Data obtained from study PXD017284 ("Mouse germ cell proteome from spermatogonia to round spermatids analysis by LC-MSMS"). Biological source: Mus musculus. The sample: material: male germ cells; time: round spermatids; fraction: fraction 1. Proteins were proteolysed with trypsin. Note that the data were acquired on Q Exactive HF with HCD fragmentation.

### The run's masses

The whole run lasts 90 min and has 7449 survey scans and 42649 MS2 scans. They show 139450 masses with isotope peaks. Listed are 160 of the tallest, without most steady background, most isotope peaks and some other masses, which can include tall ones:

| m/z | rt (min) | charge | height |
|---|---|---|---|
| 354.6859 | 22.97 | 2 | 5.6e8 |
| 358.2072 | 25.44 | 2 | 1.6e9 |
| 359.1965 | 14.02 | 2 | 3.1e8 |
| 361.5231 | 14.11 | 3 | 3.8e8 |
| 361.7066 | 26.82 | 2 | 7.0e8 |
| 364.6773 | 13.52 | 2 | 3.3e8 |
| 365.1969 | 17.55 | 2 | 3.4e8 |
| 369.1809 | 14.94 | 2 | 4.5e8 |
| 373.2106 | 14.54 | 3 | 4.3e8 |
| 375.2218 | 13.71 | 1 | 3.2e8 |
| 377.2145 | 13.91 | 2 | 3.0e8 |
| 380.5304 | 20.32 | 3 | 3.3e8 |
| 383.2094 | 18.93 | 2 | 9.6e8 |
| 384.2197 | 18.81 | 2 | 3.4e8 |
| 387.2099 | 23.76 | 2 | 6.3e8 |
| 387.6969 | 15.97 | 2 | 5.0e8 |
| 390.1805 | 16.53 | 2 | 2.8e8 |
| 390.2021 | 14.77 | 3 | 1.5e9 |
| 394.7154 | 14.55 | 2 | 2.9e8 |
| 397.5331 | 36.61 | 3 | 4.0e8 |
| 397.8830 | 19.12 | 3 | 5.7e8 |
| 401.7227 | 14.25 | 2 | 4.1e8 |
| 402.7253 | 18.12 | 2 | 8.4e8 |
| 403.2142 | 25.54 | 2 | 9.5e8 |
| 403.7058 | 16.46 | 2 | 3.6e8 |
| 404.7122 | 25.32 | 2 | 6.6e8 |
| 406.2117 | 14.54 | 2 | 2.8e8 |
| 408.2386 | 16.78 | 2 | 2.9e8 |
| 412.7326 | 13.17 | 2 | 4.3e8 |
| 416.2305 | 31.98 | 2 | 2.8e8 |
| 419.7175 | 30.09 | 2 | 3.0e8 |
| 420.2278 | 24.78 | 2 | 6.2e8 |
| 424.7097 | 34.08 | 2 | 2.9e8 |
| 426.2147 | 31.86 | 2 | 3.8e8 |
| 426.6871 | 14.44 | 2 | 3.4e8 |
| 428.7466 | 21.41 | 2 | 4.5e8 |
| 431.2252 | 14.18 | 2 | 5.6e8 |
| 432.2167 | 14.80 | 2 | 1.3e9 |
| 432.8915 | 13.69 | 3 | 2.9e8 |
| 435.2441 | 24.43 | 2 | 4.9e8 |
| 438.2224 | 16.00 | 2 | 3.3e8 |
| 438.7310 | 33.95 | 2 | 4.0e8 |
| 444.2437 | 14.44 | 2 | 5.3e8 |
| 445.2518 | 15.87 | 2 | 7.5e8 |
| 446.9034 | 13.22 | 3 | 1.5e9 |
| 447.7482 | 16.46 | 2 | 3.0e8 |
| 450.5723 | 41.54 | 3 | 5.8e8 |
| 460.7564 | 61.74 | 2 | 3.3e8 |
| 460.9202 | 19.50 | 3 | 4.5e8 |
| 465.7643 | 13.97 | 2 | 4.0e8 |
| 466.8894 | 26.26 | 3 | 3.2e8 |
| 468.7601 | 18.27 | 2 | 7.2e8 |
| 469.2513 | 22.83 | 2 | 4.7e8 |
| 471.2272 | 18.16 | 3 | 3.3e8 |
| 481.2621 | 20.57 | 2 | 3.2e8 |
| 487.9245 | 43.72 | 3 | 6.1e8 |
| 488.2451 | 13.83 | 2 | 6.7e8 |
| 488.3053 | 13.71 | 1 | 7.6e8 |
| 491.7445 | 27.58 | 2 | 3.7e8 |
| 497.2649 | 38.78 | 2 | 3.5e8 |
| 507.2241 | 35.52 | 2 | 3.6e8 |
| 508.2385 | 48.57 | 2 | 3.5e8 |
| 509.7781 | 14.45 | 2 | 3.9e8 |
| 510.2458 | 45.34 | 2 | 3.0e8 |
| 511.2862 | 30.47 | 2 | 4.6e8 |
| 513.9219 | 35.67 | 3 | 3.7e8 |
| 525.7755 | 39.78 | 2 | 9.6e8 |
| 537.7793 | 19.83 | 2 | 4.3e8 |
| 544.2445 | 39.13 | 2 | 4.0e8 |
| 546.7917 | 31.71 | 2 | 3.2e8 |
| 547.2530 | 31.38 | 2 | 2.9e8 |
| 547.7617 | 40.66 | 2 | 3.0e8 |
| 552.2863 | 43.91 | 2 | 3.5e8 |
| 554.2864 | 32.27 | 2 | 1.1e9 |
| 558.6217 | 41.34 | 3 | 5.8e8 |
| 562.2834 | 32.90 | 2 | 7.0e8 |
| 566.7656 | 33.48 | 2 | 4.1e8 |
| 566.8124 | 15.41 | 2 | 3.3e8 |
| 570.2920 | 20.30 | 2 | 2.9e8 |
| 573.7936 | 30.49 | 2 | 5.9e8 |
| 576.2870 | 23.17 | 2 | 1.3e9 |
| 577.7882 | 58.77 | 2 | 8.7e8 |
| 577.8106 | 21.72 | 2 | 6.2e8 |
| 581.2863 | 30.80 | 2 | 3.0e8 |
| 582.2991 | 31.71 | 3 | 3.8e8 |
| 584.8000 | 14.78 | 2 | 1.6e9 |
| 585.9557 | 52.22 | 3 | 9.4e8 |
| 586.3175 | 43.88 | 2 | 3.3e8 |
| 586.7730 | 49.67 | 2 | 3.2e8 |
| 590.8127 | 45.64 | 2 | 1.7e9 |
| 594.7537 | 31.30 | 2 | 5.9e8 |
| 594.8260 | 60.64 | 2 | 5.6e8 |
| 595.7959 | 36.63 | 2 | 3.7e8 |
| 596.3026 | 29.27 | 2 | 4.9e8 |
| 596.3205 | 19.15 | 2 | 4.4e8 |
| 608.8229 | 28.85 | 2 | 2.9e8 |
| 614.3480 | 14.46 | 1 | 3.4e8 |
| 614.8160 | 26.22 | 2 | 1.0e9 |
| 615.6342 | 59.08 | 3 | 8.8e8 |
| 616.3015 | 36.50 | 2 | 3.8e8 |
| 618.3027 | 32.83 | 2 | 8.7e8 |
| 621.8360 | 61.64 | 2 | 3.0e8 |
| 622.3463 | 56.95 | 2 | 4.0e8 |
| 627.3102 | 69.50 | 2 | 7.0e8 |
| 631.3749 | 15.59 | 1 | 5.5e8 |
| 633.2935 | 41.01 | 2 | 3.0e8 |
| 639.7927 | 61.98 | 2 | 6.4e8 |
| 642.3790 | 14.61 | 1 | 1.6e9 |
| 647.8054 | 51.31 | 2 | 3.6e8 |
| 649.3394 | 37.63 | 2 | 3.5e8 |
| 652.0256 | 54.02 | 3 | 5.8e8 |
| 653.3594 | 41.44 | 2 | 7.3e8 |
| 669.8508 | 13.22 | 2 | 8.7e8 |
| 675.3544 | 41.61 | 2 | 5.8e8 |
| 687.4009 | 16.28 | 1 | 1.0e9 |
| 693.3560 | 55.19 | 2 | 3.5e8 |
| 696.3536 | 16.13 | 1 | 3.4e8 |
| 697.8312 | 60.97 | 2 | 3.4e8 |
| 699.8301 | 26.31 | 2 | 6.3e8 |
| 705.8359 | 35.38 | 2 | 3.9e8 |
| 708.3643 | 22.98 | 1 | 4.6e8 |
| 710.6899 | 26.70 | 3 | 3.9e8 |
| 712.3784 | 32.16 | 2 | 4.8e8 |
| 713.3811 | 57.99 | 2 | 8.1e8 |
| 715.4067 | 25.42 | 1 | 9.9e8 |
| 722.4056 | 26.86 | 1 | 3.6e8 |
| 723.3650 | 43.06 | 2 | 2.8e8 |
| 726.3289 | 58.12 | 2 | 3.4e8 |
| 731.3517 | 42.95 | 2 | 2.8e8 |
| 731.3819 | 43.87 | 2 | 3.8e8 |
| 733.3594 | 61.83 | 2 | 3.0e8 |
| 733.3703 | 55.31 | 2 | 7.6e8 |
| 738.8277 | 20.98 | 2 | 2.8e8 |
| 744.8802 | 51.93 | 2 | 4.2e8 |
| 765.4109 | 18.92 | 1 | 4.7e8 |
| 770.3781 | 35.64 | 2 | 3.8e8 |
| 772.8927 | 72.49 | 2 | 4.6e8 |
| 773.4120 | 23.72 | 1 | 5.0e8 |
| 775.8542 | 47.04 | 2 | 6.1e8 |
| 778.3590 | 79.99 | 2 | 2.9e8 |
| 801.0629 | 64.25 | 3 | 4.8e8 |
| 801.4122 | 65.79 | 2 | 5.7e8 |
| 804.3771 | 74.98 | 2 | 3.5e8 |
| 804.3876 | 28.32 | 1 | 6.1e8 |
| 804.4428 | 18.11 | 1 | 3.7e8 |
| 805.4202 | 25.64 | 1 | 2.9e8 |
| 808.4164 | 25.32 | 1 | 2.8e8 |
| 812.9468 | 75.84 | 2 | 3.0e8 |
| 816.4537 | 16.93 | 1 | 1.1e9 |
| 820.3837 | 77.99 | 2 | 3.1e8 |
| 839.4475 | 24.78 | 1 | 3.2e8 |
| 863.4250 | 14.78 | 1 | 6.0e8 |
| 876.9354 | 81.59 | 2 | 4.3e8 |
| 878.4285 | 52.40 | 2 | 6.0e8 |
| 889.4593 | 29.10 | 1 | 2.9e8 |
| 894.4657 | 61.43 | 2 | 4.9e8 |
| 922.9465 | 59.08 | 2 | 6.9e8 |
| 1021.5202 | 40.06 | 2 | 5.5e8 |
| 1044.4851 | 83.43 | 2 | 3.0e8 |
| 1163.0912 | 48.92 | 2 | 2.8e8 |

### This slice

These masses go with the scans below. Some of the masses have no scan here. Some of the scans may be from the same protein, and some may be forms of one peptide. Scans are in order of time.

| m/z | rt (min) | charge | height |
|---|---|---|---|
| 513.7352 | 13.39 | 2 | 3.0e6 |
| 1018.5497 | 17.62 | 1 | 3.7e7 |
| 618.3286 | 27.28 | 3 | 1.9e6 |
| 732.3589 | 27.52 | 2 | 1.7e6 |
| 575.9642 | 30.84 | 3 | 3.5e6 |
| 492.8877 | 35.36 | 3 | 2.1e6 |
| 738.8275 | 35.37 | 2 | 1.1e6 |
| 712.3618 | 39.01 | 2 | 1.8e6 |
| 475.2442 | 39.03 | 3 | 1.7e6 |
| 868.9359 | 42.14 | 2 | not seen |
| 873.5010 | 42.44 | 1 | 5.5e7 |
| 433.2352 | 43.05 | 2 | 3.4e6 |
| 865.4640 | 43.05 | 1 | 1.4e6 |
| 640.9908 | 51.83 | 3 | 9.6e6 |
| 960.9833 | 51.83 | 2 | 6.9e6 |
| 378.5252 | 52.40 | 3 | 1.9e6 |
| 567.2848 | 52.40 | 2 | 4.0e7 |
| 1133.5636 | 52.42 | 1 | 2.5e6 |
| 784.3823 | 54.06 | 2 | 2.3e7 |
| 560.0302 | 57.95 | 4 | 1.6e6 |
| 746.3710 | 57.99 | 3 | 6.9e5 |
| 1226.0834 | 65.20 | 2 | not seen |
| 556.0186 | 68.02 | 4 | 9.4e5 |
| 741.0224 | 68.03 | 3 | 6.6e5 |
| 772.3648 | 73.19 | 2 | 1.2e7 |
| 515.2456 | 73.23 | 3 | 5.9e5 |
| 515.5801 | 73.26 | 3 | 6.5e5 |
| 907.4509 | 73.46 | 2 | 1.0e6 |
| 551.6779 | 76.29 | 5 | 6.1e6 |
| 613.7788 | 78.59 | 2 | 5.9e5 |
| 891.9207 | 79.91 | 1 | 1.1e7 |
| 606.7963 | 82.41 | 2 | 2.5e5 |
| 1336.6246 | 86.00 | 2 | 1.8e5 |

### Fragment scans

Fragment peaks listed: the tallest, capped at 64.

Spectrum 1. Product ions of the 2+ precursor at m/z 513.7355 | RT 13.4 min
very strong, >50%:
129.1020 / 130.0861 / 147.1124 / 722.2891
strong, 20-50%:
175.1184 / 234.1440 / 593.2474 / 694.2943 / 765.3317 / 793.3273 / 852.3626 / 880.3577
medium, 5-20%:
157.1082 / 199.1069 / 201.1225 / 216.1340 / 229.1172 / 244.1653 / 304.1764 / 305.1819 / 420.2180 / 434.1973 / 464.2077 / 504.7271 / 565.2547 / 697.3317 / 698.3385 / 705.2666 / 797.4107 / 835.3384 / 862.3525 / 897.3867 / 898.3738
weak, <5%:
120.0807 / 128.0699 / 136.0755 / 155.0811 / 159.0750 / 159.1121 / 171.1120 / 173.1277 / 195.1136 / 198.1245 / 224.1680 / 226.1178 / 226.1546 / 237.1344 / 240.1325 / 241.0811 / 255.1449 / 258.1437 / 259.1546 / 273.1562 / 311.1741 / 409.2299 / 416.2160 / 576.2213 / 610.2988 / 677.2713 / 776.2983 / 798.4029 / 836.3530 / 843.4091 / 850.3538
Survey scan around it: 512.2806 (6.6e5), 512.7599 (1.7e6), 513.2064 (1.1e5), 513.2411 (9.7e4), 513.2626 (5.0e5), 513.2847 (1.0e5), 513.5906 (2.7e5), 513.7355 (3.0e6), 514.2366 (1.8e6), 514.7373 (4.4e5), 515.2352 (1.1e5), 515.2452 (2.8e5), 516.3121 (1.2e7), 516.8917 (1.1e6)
Proposed peptides: {"RFC[+57.0215]EEASK": "99%"}
Labelled peaks:
- y1, 147.11
- y2, 234.14
- y3, 305.18
- b2, 304.18
- b3, 464.21
- b4, 593.25
- b5, 722.29
- b6, 793.33
- b7, 880.36
- y1-H2O, 129.10
- y1-NH3, 130.09
- y2-H2O, 216.13
- y4-H2O, 416.22
- b4-NH3, 576.22
- b5-NH3, 705.27
- b6-NH3, 776.30
- b7-H2O, 862.35
- a4, 565.25
- a5, 694.29
- a6, 765.33
- a7, 852.36
- precursor-H2O^2, 504.73
- int AS, 159.08
- F immonium, 120.08

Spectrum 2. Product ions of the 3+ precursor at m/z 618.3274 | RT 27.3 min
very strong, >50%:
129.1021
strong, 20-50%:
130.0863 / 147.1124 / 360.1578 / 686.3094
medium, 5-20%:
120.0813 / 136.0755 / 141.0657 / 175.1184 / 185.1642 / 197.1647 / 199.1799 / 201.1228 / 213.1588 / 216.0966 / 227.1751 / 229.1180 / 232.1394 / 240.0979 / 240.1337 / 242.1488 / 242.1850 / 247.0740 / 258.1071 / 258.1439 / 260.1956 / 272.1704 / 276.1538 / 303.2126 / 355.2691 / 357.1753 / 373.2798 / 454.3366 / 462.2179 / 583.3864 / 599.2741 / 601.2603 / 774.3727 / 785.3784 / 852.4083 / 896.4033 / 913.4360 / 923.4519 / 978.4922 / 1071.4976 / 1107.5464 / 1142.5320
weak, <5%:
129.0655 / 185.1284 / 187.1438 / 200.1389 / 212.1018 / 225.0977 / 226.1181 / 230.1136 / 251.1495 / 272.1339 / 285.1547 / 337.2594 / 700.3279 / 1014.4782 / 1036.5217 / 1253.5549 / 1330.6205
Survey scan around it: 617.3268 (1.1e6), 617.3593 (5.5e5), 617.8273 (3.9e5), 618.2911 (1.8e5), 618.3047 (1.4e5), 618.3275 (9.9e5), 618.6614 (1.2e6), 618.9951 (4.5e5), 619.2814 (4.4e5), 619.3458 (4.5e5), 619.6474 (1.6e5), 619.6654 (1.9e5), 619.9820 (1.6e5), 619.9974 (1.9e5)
Proposed peptides: {"KLLVEQAGTQVSHGEEK": "99%"}
Labelled peaks:
- y1, 147.11
- y2, 276.15
- y4, 462.22
- y5, 599.27
- y6, 686.31
- y7, 785.38
- y8, 913.44
- y9, 1014.48
- y10, 1071.50
- y11, 1142.53
- y13^2, 700.33
- b2, 242.19
- b3, 355.27
- b4, 454.34
- b5, 583.39
- y1-H2O, 129.10
- y1-NH3, 130.09
- y2-H2O, 258.14
- y8-NH3, 896.40
- y12-NH3, 1253.55
- b3-H2O, 337.26
- int AGT-H2O, 212.10
- int AGT, 230.11
- int VEQ, 357.18

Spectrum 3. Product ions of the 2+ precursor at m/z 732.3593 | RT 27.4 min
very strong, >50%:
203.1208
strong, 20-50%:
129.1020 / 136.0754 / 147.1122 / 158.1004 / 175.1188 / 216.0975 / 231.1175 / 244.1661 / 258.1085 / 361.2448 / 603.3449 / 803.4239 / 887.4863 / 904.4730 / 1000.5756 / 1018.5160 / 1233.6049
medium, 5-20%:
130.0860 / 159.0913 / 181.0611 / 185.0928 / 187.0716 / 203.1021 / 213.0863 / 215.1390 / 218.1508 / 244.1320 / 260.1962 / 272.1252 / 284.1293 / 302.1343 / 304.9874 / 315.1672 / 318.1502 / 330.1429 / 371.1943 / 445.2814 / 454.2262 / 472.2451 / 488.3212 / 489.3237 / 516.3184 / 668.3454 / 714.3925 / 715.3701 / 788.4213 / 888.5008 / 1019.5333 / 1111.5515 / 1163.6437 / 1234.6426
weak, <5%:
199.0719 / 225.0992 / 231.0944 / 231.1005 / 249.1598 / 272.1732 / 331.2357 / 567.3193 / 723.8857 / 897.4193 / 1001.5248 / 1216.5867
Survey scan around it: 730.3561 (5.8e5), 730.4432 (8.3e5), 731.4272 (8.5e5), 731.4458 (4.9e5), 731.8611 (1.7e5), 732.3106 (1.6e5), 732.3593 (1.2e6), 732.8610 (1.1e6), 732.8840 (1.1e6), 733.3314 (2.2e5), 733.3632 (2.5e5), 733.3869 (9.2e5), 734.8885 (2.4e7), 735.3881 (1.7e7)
Proposed peptides: {"MVSQNTAESANALK": "99%"}
Labelled peaks:
- y1, 147.11
- y2, 260.20
- y3, 331.24
- y4, 445.28
- y5, 516.32
- y6, 603.34
- y8, 803.42
- y9, 904.47
- y10, 1018.52
- y12, 1233.60
- b2, 231.12
- b3, 318.15
- y1-H2O, 129.10
- y1-NH3, 130.09
- y7-NH3, 715.37
- y12-NH3, 1216.59
- a2, 203.12
- int TAE, 302.13
- int VSQ, 315.17
- int SQN, 330.14

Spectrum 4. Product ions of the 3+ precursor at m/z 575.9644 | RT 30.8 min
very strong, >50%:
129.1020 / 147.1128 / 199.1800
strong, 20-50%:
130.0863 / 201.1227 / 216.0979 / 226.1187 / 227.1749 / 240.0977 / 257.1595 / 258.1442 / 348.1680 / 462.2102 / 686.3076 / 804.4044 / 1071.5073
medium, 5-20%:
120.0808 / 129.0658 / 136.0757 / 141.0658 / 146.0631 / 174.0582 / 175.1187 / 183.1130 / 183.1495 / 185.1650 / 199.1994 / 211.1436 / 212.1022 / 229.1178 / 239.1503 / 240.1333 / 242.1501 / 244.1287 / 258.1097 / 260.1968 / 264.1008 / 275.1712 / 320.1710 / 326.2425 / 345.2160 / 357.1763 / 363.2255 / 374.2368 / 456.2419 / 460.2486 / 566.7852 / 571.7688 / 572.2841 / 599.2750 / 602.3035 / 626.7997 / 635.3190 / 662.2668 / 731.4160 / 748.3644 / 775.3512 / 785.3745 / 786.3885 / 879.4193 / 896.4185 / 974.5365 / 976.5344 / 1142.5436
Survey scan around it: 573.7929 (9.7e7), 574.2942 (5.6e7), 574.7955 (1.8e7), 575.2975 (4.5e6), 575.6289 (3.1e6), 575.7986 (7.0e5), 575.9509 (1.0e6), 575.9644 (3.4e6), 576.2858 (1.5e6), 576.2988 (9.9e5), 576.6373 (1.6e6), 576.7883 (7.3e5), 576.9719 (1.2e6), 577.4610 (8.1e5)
Proposed peptides: {"LLVEQAGTQVSHGEEK as its M+1 isotope": "99%"}
Labelled peaks:
- y1, 147.11
- y4, 462.21
- y5, 599.28
- y6, 686.31
- y7, 785.37
- y10, 1071.51
- y11, 1142.54
- y11^2, 571.77
- b2, 227.17
- b3, 326.24
- y1-H2O, 129.10
- y1-NH3, 130.09
- y2-H2O, 258.14
- y8-NH3, 896.42
- y12-H2O^2, 626.80
- a2, 199.18
- int VEQ, 357.18

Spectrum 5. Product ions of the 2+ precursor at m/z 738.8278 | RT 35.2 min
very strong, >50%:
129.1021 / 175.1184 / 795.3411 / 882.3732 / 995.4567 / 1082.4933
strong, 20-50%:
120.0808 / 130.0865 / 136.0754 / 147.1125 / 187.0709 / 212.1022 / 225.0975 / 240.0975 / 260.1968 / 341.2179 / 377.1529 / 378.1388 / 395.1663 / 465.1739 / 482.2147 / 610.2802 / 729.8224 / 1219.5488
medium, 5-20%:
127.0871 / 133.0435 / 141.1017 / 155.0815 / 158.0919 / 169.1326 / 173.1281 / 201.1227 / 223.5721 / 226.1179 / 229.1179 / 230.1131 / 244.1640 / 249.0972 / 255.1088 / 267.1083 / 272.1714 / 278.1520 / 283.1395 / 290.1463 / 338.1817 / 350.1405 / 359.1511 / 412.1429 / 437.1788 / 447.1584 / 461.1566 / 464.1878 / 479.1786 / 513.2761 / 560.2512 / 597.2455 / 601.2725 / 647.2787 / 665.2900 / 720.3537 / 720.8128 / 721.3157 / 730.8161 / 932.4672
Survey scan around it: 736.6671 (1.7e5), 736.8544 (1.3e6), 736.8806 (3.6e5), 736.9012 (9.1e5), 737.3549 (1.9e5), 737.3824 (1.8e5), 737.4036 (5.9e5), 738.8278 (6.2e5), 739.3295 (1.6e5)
Proposed peptides: {"QEHSISPTDFC[+57.0215]R": "99%"}
Labelled peaks:
- y1, 175.12
- y3, 482.21
- y4, 597.25
- y6, 795.34
- y7, 882.37
- y9, 1082.49
- y10, 1219.55
- y10^2, 610.28
- b3, 395.17
- b9, 995.46
- y1-NH3, 158.09
- y10-H2O^2, 601.27
- b2-H2O, 240.10
- b3-H2O, 377.15
- b3-NH3, 378.14
- b4-H2O, 464.19
- b4-NH3, 465.17
- b6-NH3, 665.29
- a2, 230.11
- precursor-H2O^2, 729.82
- int SI-CO, 173.13
- int SI, 201.12
- int HS, 225.10
- int EH-H2O, 249.10
- int EH, 267.11
- int HSI, 338.18
- F immonium, 120.08
- C(cam) immonium, 133.04

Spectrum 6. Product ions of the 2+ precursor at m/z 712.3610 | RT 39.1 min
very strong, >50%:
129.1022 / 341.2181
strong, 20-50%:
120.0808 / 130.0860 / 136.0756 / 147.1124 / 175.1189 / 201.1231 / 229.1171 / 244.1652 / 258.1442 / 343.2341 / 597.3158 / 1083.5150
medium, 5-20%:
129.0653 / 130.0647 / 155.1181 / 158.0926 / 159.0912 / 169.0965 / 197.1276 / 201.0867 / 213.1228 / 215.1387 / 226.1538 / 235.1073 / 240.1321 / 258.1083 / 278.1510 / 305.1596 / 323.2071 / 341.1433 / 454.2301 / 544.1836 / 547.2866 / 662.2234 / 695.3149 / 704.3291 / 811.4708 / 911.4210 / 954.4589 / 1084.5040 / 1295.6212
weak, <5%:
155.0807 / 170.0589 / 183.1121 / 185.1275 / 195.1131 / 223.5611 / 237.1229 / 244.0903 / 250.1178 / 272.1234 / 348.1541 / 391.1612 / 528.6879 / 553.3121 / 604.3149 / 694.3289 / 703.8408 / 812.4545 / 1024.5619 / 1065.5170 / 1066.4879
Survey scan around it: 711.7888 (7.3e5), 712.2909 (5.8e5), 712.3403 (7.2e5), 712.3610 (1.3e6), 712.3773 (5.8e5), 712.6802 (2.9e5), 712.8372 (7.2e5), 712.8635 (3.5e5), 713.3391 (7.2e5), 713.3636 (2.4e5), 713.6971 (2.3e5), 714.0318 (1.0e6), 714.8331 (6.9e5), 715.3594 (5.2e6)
Proposed peptides: {"KPDQIEGWEPPK": "99%"}
Labelled peaks:
- y1, 147.11
- y2, 244.17
- y3, 341.22
- y11, 1295.62
- b2, 226.15
- b8, 954.46
- b9, 1083.52
- y1-H2O, 129.10
- y1-NH3, 130.09
- y3-H2O, 323.21
- b6-NH3, 694.33
- b9-NH3, 1066.49
- precursor-NH3^2, 703.84
- int PDQ, 341.14
- int PDQI, 454.23
- W immonium, 159.09

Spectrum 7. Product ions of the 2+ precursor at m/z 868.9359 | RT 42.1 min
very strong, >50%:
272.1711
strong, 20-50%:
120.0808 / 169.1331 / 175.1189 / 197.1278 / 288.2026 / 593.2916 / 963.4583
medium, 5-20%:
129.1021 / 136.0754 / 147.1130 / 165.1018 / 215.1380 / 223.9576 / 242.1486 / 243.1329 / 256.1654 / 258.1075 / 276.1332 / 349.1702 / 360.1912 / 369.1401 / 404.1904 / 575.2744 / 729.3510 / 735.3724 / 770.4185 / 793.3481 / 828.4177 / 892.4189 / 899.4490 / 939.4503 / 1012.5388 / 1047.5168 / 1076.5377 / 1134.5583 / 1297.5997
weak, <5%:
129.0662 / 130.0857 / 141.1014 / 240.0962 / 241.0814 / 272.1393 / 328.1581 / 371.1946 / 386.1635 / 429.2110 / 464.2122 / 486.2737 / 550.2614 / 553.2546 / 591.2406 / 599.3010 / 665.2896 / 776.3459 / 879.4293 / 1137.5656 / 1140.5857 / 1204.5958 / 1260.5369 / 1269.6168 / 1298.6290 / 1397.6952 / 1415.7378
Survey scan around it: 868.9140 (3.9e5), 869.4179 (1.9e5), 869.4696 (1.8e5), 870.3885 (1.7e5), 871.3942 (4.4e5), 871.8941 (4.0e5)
Proposed peptides: {"LEPVYSPAGSPPPGDPR as its M+1 isotope": "99%"}
Labelled peaks:
- y1, 175.12
- y2, 272.17
- y7, 735.37
- y9, 879.43
- y11, 1047.52
- y12, 1134.56
- y13, 1297.60
- b2, 243.13
- a2, 215.14
- int PVY, 360.19
- int PPPGD, 464.21
- Y immonium, 136.08

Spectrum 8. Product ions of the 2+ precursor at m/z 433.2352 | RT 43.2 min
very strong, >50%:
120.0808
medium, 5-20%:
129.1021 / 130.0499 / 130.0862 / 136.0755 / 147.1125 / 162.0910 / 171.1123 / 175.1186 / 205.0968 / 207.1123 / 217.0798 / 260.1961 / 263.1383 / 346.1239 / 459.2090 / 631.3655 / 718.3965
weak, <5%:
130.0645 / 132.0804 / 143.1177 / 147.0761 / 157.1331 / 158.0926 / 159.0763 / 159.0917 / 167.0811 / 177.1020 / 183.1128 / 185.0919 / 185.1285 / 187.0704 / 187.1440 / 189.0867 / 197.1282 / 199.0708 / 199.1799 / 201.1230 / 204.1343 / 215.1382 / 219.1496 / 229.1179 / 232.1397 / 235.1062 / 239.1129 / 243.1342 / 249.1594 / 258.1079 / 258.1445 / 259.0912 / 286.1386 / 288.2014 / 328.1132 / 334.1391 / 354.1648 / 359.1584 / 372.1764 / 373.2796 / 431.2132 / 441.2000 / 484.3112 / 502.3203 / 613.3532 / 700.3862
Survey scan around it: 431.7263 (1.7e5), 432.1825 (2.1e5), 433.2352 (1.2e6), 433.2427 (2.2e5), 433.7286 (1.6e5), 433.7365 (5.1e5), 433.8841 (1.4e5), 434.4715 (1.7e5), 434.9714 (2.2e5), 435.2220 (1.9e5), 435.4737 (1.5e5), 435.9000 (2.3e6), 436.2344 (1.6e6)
Proposed peptides: {"FSEELLK": "99%"}
Labelled peaks:
- y1, 147.11
- y2, 260.20
- y3, 373.28
- y4, 502.32
- y5, 631.37
- y6, 718.40
- b2, 235.11
- y1-H2O, 129.10
- y1-NH3, 130.09
- y4-H2O, 484.31
- y5-H2O, 613.35
- y6-H2O, 700.39
- a2, 207.11
- int SE-CO, 189.09
- int SE-H2O, 199.07
- int EL-CO, 215.14
- int SE, 217.08
- int EL, 243.13
- int EE, 259.09
- int SEE-H2O, 328.11
- int SEE, 346.12
- int EEL-H2O, 354.16
- int EEL, 372.18
- int SEEL, 459.21
- F immonium, 120.08

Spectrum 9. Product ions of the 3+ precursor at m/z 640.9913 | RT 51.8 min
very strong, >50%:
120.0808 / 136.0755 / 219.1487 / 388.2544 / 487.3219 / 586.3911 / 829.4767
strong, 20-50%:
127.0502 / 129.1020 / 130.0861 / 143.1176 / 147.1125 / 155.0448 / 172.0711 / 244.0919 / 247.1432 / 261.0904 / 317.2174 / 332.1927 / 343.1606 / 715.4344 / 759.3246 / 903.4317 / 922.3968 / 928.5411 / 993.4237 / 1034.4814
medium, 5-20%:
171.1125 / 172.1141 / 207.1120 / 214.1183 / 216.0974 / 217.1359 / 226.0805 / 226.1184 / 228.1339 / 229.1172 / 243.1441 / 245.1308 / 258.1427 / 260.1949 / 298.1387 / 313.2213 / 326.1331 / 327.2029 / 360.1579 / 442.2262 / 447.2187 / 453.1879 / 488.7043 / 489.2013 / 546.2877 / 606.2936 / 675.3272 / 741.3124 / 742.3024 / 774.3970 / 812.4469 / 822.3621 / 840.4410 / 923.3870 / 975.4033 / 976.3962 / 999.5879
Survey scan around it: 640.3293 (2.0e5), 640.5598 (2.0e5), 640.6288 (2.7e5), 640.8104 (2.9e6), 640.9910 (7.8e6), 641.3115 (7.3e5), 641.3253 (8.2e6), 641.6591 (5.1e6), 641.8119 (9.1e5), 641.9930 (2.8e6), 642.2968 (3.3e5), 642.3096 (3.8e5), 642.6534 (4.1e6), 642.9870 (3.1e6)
Proposed peptides: {"GNTDNKEYAVNEVVAGIK": "99%"}
Labelled peaks:
- y1, 147.11
- y2, 260.19
- y3, 317.22
- y4, 388.25
- y5, 487.32
- y6, 586.39
- y7, 715.43
- y8, 829.48
- y9, 928.54
- y10, 999.59
- b2, 172.07
- b7, 759.32
- b9, 993.42
- y1-H2O, 129.10
- y1-NH3, 130.09
- y8-NH3, 812.45
- b2-NH3, 155.04
- b7-H2O, 741.31
- b7-NH3, 742.30
- b8-NH3^2, 453.19
- b9-NH3, 976.40
- b9-NH3^2, 488.70
- int AV-CO, 143.12
- int AV, 171.11
- int VN, 214.12
- int NT, 216.10
- int NE-H2O, 226.08
- int VAG, 228.13
- int EV, 229.12
- int NK, 243.14
- int NE, 244.09
- int KE, 258.14
- int VVAG, 327.20
- int VNE, 343.16
- int VNEV, 442.23
- Y immonium, 136.08
- b9-NH3^2 13C, 489.20

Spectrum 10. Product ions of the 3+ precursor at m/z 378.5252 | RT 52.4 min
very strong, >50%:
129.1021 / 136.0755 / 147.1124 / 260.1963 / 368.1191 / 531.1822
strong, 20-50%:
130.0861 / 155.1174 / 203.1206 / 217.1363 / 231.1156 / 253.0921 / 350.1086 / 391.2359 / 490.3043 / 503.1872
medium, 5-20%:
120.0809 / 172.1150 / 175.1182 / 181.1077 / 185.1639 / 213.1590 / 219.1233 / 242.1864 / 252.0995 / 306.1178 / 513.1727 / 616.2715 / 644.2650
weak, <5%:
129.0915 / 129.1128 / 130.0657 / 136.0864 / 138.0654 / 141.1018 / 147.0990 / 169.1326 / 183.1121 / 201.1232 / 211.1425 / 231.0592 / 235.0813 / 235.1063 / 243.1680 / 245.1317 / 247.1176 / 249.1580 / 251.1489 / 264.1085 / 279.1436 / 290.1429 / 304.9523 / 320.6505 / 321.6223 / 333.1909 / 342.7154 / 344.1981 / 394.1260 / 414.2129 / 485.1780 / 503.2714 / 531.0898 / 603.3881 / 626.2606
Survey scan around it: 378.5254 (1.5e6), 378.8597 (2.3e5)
Proposed peptides: {"HDDYLVMLK": "99%"}
Labelled peaks:
- y1, 147.11
- y2, 260.20
- y3, 391.24
- y4, 490.30
- y5, 603.39
- b2, 253.09
- b3, 368.12
- b4, 531.18
- b5, 644.27
- y1-H2O, 129.10
- y1-NH3, 130.09
- y2-H2O, 242.19
- y2-NH3, 243.17
- b2-H2O, 235.08
- b3-H2O, 350.11
- b4-H2O, 513.17
- b5-H2O, 626.26
- a4, 503.19
- a5, 616.27
- int LV-CO, 185.16
- int VM-CO, 203.12
- int LV, 213.16
- int ML-CO, 217.14
- int DD, 231.06
- int VM, 231.12
- int ML, 245.13
- int LVM, 344.20
- int DDY, 394.13
- Y immonium, 136.08

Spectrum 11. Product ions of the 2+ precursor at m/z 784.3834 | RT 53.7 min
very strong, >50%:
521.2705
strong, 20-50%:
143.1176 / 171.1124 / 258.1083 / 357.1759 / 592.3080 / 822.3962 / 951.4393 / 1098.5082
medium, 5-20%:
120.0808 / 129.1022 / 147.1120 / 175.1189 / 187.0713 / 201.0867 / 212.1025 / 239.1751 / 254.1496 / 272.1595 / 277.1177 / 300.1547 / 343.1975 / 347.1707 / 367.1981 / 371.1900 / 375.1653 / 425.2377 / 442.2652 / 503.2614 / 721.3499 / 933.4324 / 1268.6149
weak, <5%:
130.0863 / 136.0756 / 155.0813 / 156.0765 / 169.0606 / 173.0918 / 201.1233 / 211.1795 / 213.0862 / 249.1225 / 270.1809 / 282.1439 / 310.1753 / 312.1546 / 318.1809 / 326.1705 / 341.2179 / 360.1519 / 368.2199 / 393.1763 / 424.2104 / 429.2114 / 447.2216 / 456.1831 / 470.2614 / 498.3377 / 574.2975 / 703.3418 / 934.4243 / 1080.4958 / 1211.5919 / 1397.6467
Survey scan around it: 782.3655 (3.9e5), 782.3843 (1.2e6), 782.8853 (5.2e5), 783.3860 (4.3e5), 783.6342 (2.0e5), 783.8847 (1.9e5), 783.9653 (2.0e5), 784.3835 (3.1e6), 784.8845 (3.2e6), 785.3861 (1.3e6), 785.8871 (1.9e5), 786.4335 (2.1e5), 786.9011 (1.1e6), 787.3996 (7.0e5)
Proposed peptides: {"VAEGIFETEAPGGYK": "99%"}
Labelled peaks:
- y1, 147.11
- y2, 310.18
- y3, 367.20
- y5, 521.27
- y6, 592.31
- y7, 721.35
- y8, 822.40
- y9, 951.44
- y10, 1098.51
- y11, 1211.59
- y12, 1268.61
- y13, 1397.65
- b2, 171.11
- b3, 300.15
- b4, 357.18
- b5, 470.26
- y1-H2O, 129.10
- y1-NH3, 130.09
- y7-H2O, 703.34
- y9-H2O, 933.43
- y10-H2O, 1080.50
- b3-H2O, 282.14
- a2, 143.12
- a3, 272.16
- a5, 442.27
- int PG, 155.08
- int EG-H2O, 169.06
- int AE-CO, 173.09
- int EG, 187.07
- int AE, 201.09
- int PGG, 212.10
- int FE-CO, 249.12
- int AEG, 258.11
- int FE, 277.12
- int GIF, 318.18
- int AEGI, 371.19
- int PGGY, 375.17
- int EGIF, 447.22
- F immonium, 120.08
- Y immonium, 136.08

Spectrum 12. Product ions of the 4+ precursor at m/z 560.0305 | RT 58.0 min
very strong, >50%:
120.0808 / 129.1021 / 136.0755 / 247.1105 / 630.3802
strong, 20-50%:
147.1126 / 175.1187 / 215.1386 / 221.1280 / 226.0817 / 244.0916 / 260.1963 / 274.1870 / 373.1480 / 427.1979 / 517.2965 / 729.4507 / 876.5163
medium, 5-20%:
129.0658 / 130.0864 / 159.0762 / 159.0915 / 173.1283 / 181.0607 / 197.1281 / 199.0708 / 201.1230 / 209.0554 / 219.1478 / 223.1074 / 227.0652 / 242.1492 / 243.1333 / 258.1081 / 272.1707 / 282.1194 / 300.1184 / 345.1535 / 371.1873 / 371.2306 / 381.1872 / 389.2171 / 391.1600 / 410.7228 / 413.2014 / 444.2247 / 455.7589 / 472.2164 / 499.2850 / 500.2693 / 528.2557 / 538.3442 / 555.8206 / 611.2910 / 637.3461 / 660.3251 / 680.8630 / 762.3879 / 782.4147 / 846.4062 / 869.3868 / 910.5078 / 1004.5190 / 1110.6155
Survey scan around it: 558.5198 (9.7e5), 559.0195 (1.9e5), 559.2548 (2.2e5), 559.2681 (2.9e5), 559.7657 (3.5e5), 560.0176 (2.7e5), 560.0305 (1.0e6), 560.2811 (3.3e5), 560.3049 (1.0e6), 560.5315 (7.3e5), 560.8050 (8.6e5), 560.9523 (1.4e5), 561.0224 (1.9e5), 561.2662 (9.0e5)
Proposed peptides: {"ELIEDNYSYSIKEDHLLR": "99%"}
Labelled peaks:
- y1, 175.12
- y4, 538.34
- y6, 782.41
- y7, 910.51
- y7^2, 455.76
- y9, 1110.62
- y9^2, 555.82
- y10^2, 637.35
- y11^2, 680.86
- y12^2, 762.39
- b2, 243.13
- a2, 215.14
- int IKE, 371.23
- Y immonium, 136.08

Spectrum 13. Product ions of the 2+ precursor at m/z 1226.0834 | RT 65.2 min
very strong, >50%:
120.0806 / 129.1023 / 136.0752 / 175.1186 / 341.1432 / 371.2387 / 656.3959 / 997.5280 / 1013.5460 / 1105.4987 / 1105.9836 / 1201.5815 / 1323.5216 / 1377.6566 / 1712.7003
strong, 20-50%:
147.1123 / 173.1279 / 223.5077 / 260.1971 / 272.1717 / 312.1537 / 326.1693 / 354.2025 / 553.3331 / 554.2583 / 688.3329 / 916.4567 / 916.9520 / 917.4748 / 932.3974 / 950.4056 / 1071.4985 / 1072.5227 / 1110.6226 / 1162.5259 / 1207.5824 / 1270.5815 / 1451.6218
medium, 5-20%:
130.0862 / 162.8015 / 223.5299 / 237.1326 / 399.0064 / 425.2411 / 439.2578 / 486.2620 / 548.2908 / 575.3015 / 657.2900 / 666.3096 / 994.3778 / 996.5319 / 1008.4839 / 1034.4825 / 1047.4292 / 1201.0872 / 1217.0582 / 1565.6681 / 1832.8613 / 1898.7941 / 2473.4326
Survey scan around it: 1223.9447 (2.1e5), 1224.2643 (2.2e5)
Proposed peptides: {"KLPVDSVFNKFEDEDSDDVPR": "99%"}
Labelled peaks:
- y1, 175.12
- y2, 272.17
- y3, 371.24
- y4, 486.26
- y6, 688.33
- y8, 932.40
- y9, 1047.43
- y11, 1323.52
- y12, 1451.62
- y13, 1565.67
- y19^2, 1105.50
- b5, 553.33
- b10-H2O, 1110.62
- b16-H2O, 1832.86
- b16-H2O^2, 916.95
- int PVD, 312.15
- int LPVD, 425.24
- F immonium, 120.08

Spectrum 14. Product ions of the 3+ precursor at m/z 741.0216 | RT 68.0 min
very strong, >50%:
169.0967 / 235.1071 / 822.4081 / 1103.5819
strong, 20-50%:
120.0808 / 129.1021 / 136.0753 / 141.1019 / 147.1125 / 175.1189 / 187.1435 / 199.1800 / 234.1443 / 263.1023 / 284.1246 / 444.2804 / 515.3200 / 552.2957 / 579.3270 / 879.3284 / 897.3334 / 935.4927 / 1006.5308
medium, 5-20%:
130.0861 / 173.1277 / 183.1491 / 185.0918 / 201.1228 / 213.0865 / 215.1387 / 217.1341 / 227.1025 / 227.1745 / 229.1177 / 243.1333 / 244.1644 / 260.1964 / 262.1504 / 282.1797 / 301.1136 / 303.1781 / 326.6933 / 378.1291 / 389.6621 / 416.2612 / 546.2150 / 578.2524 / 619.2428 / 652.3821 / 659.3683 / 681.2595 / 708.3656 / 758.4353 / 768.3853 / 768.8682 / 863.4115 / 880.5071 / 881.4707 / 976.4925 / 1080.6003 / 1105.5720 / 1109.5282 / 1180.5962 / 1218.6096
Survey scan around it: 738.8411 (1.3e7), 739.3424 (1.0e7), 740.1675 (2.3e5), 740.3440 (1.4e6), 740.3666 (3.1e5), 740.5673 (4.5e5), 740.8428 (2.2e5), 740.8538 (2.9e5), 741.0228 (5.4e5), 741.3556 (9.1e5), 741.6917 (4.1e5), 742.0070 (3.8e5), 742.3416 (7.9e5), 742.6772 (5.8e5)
Proposed peptides: {"ESPAHDMEPFSIDLHAPLSK": "90%"}
Labelled peaks:
- y1, 147.11
- y2, 234.14
- y4, 444.28
- y5, 515.32
- y6, 652.38
- y6^2, 326.69
- y10, 1080.60
- b8, 897.33
- y1-H2O, 129.10
- y1-NH3, 130.09
- b6-H2O, 619.24
- b8-H2O, 879.33
- F immonium, 120.08
Likely also present: DFDPAINEYLQR, charge 2, m/z 740.85; its peaks: y1 175.12, b2 263.10, y2 303.18, b3 378.13, y3 416.26, b5 546.22, y4 579.33, y5 708.37, y6 822.41, y7 935.49, y8 1006.53, y9 1103.58, y10 1218.61

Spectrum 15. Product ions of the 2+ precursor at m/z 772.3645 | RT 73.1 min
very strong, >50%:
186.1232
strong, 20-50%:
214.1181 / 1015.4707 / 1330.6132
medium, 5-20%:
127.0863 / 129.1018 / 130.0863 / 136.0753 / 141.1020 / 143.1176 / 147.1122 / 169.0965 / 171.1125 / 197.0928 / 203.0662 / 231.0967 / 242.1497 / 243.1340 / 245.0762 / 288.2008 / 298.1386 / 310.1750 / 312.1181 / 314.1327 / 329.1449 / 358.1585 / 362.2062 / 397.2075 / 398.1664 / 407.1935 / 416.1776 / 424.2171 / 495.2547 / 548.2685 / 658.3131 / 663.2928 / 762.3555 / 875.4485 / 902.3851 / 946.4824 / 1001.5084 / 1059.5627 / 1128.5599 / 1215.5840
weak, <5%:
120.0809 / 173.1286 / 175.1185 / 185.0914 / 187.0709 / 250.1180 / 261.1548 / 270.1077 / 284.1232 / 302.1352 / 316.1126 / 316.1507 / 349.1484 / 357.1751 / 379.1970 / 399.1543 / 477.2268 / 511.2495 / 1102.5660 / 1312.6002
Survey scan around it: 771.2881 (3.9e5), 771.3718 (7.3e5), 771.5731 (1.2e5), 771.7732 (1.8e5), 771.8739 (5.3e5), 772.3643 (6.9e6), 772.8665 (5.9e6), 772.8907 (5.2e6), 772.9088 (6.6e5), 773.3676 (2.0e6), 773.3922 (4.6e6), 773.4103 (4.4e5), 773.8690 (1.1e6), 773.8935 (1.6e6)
Proposed peptides: {"NVDSILEDYANYK": "99%"}
Labelled peaks:
- y1, 147.11
- y2, 310.18
- y3, 424.22
- y4, 495.25
- y5, 658.31
- y7, 902.39
- y8, 1015.47
- y9, 1128.56
- y10, 1215.58
- y11, 1330.61
- b2, 214.12
- b3, 329.14
- b4, 416.18
- y1-H2O, 129.10
- y1-NH3, 130.09
- y3-NH3, 407.19
- y11-H2O, 1312.60
- b2-NH3, 197.09
- b3-NH3, 312.12
- b4-H2O, 398.17
- b4-NH3, 399.15
- b5-H2O, 511.25
- a2, 186.12
- int DS, 203.07
- int LE, 243.13
- int ED, 245.08
- int VDS-H2O, 284.12
- int DSI-H2O, 298.14
- int VDS, 302.14
- int DSI, 316.15
- int YAN, 349.15
- int LED, 358.16
- Y immonium, 136.08
Likely also present: GLADELALVDADTNK, charge 2, m/z 772.89; its peaks: b2 171.11, b3 242.15, y2 261.15, b4 357.18, y4 477.23, y5 548.27, y6 663.29, y7 762.36, y8 875.45, y9 946.48, y10 1059.56

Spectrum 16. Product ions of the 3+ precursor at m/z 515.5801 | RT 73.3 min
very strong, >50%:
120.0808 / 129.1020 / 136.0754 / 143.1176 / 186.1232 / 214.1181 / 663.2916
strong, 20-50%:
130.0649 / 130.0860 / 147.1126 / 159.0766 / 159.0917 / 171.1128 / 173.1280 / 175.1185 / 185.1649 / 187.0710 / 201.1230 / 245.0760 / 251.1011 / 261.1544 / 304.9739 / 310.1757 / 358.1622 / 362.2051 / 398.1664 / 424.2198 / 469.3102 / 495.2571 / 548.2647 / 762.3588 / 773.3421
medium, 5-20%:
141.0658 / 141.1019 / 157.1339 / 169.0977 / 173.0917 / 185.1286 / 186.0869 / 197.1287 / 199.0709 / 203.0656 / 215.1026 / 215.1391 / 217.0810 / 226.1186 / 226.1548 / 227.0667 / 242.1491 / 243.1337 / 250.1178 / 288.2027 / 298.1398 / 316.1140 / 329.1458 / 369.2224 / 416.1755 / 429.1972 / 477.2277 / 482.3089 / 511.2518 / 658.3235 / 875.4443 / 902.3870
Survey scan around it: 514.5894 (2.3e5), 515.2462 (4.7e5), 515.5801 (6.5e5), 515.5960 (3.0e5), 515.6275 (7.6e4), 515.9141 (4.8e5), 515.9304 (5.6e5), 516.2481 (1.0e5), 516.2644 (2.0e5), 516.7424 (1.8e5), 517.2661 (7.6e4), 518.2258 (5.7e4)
Proposed peptides: {"NVDSILEDYANYK as its M+1 isotope": "99%"}
Labelled peaks:
- y1, 147.11
- y2, 310.18
- y3, 424.22
- y4, 495.26
- y5, 658.32
- y6, 773.34
- y7, 902.39
- b2, 214.12
- b3, 329.15
- b4, 416.18
- y1-H2O, 129.10
- y1-NH3, 130.09
- b4-H2O, 398.17
- b5-H2O, 511.25
- a2, 186.12
- int LED, 358.16
- Y immonium, 136.08

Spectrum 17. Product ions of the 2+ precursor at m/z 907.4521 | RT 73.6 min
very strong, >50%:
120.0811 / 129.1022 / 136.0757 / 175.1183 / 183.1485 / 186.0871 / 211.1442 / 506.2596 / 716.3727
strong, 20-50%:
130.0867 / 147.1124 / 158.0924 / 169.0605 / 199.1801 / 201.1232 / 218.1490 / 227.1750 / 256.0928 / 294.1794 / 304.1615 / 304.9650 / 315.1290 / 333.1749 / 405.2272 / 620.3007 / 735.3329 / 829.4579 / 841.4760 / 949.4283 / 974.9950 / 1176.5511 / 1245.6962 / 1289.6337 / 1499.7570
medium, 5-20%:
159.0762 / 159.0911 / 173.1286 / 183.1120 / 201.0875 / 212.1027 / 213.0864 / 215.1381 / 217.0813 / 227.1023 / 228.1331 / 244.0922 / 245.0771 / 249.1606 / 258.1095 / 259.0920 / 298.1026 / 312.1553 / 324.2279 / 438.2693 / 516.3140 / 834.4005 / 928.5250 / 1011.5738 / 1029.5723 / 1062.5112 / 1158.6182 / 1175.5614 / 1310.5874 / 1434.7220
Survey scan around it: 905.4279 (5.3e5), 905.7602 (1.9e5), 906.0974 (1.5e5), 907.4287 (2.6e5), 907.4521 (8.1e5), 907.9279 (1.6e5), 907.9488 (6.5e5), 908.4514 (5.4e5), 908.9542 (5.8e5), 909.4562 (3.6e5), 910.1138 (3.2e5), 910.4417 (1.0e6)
Proposed peptides: {"NAEPLINLDVN[+0.9840]NPDFK": "95%"}
Labelled peaks:
- y1, 147.11
- y2, 294.18
- y4, 506.26
- y5, 620.30
- y6, 735.33
- y7, 834.40
- y8, 949.43
- y9, 1062.51
- y10, 1176.55
- y11, 1289.63
- y13, 1499.76
- b2, 186.09
- b3, 315.13
- y1-H2O, 129.10
- y1-NH3, 130.09
- b2-NH3, 169.06
- b3-NH3, 298.10
- a2, 158.09
- int PLI, 324.23
- int PLIN, 438.27
- F immonium, 120.08

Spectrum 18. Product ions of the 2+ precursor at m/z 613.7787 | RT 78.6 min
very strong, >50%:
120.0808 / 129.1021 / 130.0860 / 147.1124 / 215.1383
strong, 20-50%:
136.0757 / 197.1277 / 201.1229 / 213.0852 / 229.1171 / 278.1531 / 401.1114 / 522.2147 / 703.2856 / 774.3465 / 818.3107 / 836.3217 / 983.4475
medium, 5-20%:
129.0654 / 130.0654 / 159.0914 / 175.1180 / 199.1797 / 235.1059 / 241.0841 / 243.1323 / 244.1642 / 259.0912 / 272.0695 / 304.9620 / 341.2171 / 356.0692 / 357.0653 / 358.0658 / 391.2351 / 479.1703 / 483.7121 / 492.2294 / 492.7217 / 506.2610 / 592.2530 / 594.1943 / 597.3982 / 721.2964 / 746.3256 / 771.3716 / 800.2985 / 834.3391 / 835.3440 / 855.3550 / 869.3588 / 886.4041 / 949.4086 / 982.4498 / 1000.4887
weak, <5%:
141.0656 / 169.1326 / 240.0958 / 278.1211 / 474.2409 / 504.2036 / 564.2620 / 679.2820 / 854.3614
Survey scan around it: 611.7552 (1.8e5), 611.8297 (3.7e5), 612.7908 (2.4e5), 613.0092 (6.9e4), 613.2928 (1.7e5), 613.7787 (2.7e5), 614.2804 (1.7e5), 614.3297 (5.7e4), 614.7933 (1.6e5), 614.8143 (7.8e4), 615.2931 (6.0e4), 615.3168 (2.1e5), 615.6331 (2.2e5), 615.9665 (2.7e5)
Proposed peptides: {"ELPDLEDLMK and an aluminium ion in place of three protons (+23.958 Da), position not fixed by the fragments": "90%"}
Labelled peaks:
- y1, 147.11
- y2, 278.15
- y3, 391.24
- y4, 506.26
- y8^2, 492.72
- b2, 243.13
- b4, 479.17
- b5, 592.25
- b6, 721.30
- b7, 836.32
- b8, 949.41
- y1-H2O, 129.10
- y1-NH3, 130.09
- y7-H2O, 869.36
- y8-H2O^2, 483.71
- b6-H2O, 703.29
- b7-H2O, 818.31
- a2, 215.14
- a5, 564.26
- int DL-CO, 201.12
- int DL, 229.12
- int PD[+23.9581]LED, 594.19

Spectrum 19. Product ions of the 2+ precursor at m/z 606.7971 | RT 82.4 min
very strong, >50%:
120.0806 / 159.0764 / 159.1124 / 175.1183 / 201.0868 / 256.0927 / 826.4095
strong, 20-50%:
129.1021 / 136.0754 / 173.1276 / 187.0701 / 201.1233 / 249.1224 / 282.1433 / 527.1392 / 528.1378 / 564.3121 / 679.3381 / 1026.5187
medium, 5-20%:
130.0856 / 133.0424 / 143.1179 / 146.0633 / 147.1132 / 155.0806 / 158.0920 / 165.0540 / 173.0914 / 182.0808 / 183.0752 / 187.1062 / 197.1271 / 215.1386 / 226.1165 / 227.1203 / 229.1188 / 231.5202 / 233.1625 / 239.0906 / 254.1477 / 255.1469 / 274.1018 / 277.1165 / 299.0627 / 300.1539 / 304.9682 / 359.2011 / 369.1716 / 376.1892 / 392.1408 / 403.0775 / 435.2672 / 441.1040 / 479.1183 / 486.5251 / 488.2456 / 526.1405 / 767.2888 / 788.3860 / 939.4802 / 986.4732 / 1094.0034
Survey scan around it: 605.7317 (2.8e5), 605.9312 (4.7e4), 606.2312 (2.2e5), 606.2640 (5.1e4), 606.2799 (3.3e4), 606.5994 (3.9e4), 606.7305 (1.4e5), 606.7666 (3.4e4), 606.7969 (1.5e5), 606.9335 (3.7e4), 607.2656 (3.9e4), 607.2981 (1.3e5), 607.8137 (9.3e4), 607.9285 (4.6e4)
Proposed peptides: {"DASLFDEFLR": "99%"}
Labelled peaks:
- y1, 175.12
- y3, 435.27
- y4, 564.31
- y5, 679.34
- y6, 826.41
- y7, 939.48
- y8, 1026.52
- b2, 187.07
- b3, 274.10
- y1-NH3, 158.09
- b3-H2O, 256.09
- b4-H2O, 369.17
- a2, 159.08
- int SL-CO, 173.13
- int SL, 201.12
- int EF-CO, 249.12
- int EF, 277.12
- int FDE, 392.14
- F immonium, 120.08

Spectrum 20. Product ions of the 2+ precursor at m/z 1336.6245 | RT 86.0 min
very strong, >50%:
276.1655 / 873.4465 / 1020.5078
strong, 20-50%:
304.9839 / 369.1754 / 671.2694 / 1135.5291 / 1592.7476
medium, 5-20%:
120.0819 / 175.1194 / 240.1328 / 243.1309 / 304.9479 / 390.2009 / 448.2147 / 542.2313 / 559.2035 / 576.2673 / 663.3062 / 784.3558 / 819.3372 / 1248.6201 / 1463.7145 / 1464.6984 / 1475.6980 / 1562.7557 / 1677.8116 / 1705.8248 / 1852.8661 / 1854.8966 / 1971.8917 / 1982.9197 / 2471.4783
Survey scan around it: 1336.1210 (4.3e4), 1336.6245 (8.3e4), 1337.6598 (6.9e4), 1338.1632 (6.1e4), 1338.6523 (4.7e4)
Proposed peptides: {"GSESSELEFLENTLDFPLSQGDTR as its M+1 isotope": "99%"}
Labelled peaks:
- y1, 175.12
- y2, 276.17
- y4, 448.21
- y5, 576.27
- y6, 663.31
- y8, 873.45
- y9, 1020.51
- y10, 1135.53
- y11, 1248.62
- y13, 1463.71
- y14, 1592.75
- y15, 1705.82
- b8, 819.34
- b6-H2O, 559.20
- int LEF, 390.20
- F immonium, 120.08

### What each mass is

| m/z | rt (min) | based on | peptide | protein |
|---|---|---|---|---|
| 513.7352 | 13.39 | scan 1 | RFC[+57.0215]EEASK | Predicted gene 3685 (A0AA74KSY8) |
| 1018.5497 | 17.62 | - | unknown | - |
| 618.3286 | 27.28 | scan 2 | KLLVEQAGTQVSHGEEK | Predicted gene 3685 (A0AA74KSY8) |
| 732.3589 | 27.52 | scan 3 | MVSQNTAESANALK | Taf9 |
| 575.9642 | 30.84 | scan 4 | LLVEQAGTQVSHGEEK as its M+1 isotope | Predicted gene 3685 (A0AA74KSY8) |
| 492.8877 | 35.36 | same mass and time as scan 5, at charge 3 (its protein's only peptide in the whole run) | QEHSISPTDFC[+57.0215]R | Rhot1 (rests on one peptide) |
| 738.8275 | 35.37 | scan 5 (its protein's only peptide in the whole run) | QEHSISPTDFC[+57.0215]R | Rhot1 (rests on one peptide) |
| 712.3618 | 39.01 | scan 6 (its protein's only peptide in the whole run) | KPDQIEGWEPPK | Tdrp (rests on one peptide) |
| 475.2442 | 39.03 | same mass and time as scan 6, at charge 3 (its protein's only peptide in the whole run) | KPDQIEGWEPPK | Tdrp (rests on one peptide) |
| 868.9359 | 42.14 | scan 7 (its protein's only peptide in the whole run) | LEPVYSPAGSPPPGDPR as its M+1 isotope | Rps6ka4 (rests on one peptide) |
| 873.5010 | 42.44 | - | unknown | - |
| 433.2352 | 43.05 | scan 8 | FSEELLK | Predicted gene 3685 (A0AA74KSY8) |
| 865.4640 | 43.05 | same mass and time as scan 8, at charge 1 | FSEELLK | Predicted gene 3685 (A0AA74KSY8) |
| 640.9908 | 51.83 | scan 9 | GNTDNKEYAVNEVVAGIK | Morf4l1 |
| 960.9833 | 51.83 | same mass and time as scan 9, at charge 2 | GNTDNKEYAVNEVVAGIK | Morf4l1 |
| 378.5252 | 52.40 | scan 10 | HDDYLVMLK | RTRAF |
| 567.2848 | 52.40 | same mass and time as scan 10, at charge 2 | HDDYLVMLK | RTRAF |
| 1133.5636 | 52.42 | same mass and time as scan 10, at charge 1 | HDDYLVMLK | RTRAF |
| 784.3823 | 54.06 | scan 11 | VAEGIFETEAPGGYK | Glod4 |
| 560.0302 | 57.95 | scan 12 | ELIEDNYSYSIKEDHLLR | a variant or close relative of Predicted gene 3685 (A0AA74KSY8) |
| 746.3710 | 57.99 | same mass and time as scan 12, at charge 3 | ELIEDNYSYSIKEDHLLR | a variant or close relative of Predicted gene 3685 (A0AA74KSY8) |
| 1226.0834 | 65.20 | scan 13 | KLPVDSVFNKFEDEDSDDVPR | Rbm25 |
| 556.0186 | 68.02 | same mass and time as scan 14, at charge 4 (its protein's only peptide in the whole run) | ESPAHDMEPFSIDLHAPLSK | Tmem175 (rests on one peptide) |
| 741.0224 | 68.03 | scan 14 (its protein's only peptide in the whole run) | ESPAHDMEPFSIDLHAPLSK | Tmem175 (rests on one peptide) |
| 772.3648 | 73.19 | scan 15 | NVDSILEDYANYK | Morf4l1 |
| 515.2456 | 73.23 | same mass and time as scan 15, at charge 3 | NVDSILEDYANYK | Morf4l1 |
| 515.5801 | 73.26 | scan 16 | NVDSILEDYANYK as its M+1 isotope | Morf4l1 |
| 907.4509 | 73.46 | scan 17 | NAEPLINLDVN[+0.9840]NPDFK | RTRAF |
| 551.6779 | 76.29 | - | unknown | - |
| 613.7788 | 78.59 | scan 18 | ELPDLEDLMK + an aluminium ion in place of three protons (+23.958 Da) (site open) | Glod4 |
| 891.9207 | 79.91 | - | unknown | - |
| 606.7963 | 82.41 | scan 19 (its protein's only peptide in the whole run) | DASLFDEFLR | Cfap100 (rests on one peptide) |
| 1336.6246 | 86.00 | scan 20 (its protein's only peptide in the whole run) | GSESSELEFLENTLDFPLSQGDTR as its M+1 isotope | Lmtk2 (rests on one peptide) |

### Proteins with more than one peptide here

- Scans 1, 2, 4, 8 and 12: 5 peptides of Predicted gene 3685 (Gm3685, A0AA74KSY8) or of its close relatives.
- Scans 9, 15 and 16: 2 peptides of Mortality factor 4-like protein 1 (Morf4l1, P60762). These scans cover residues 228-240 and 244-261 of its 362 residues.
- Scans 10 and 17: 2 peptides of RNA transcription, translation and transport factor protein (RTRAF, Q9CQE8). These scans cover residues 116-131 and 146-154 of its 244 residues.
- Scans 11 and 18: 2 peptides of Glyoxalase domain-containing protein 4 (Glod4, Q9CPV4). These scans cover residues 110-124 and 210-219 of its 298 residues.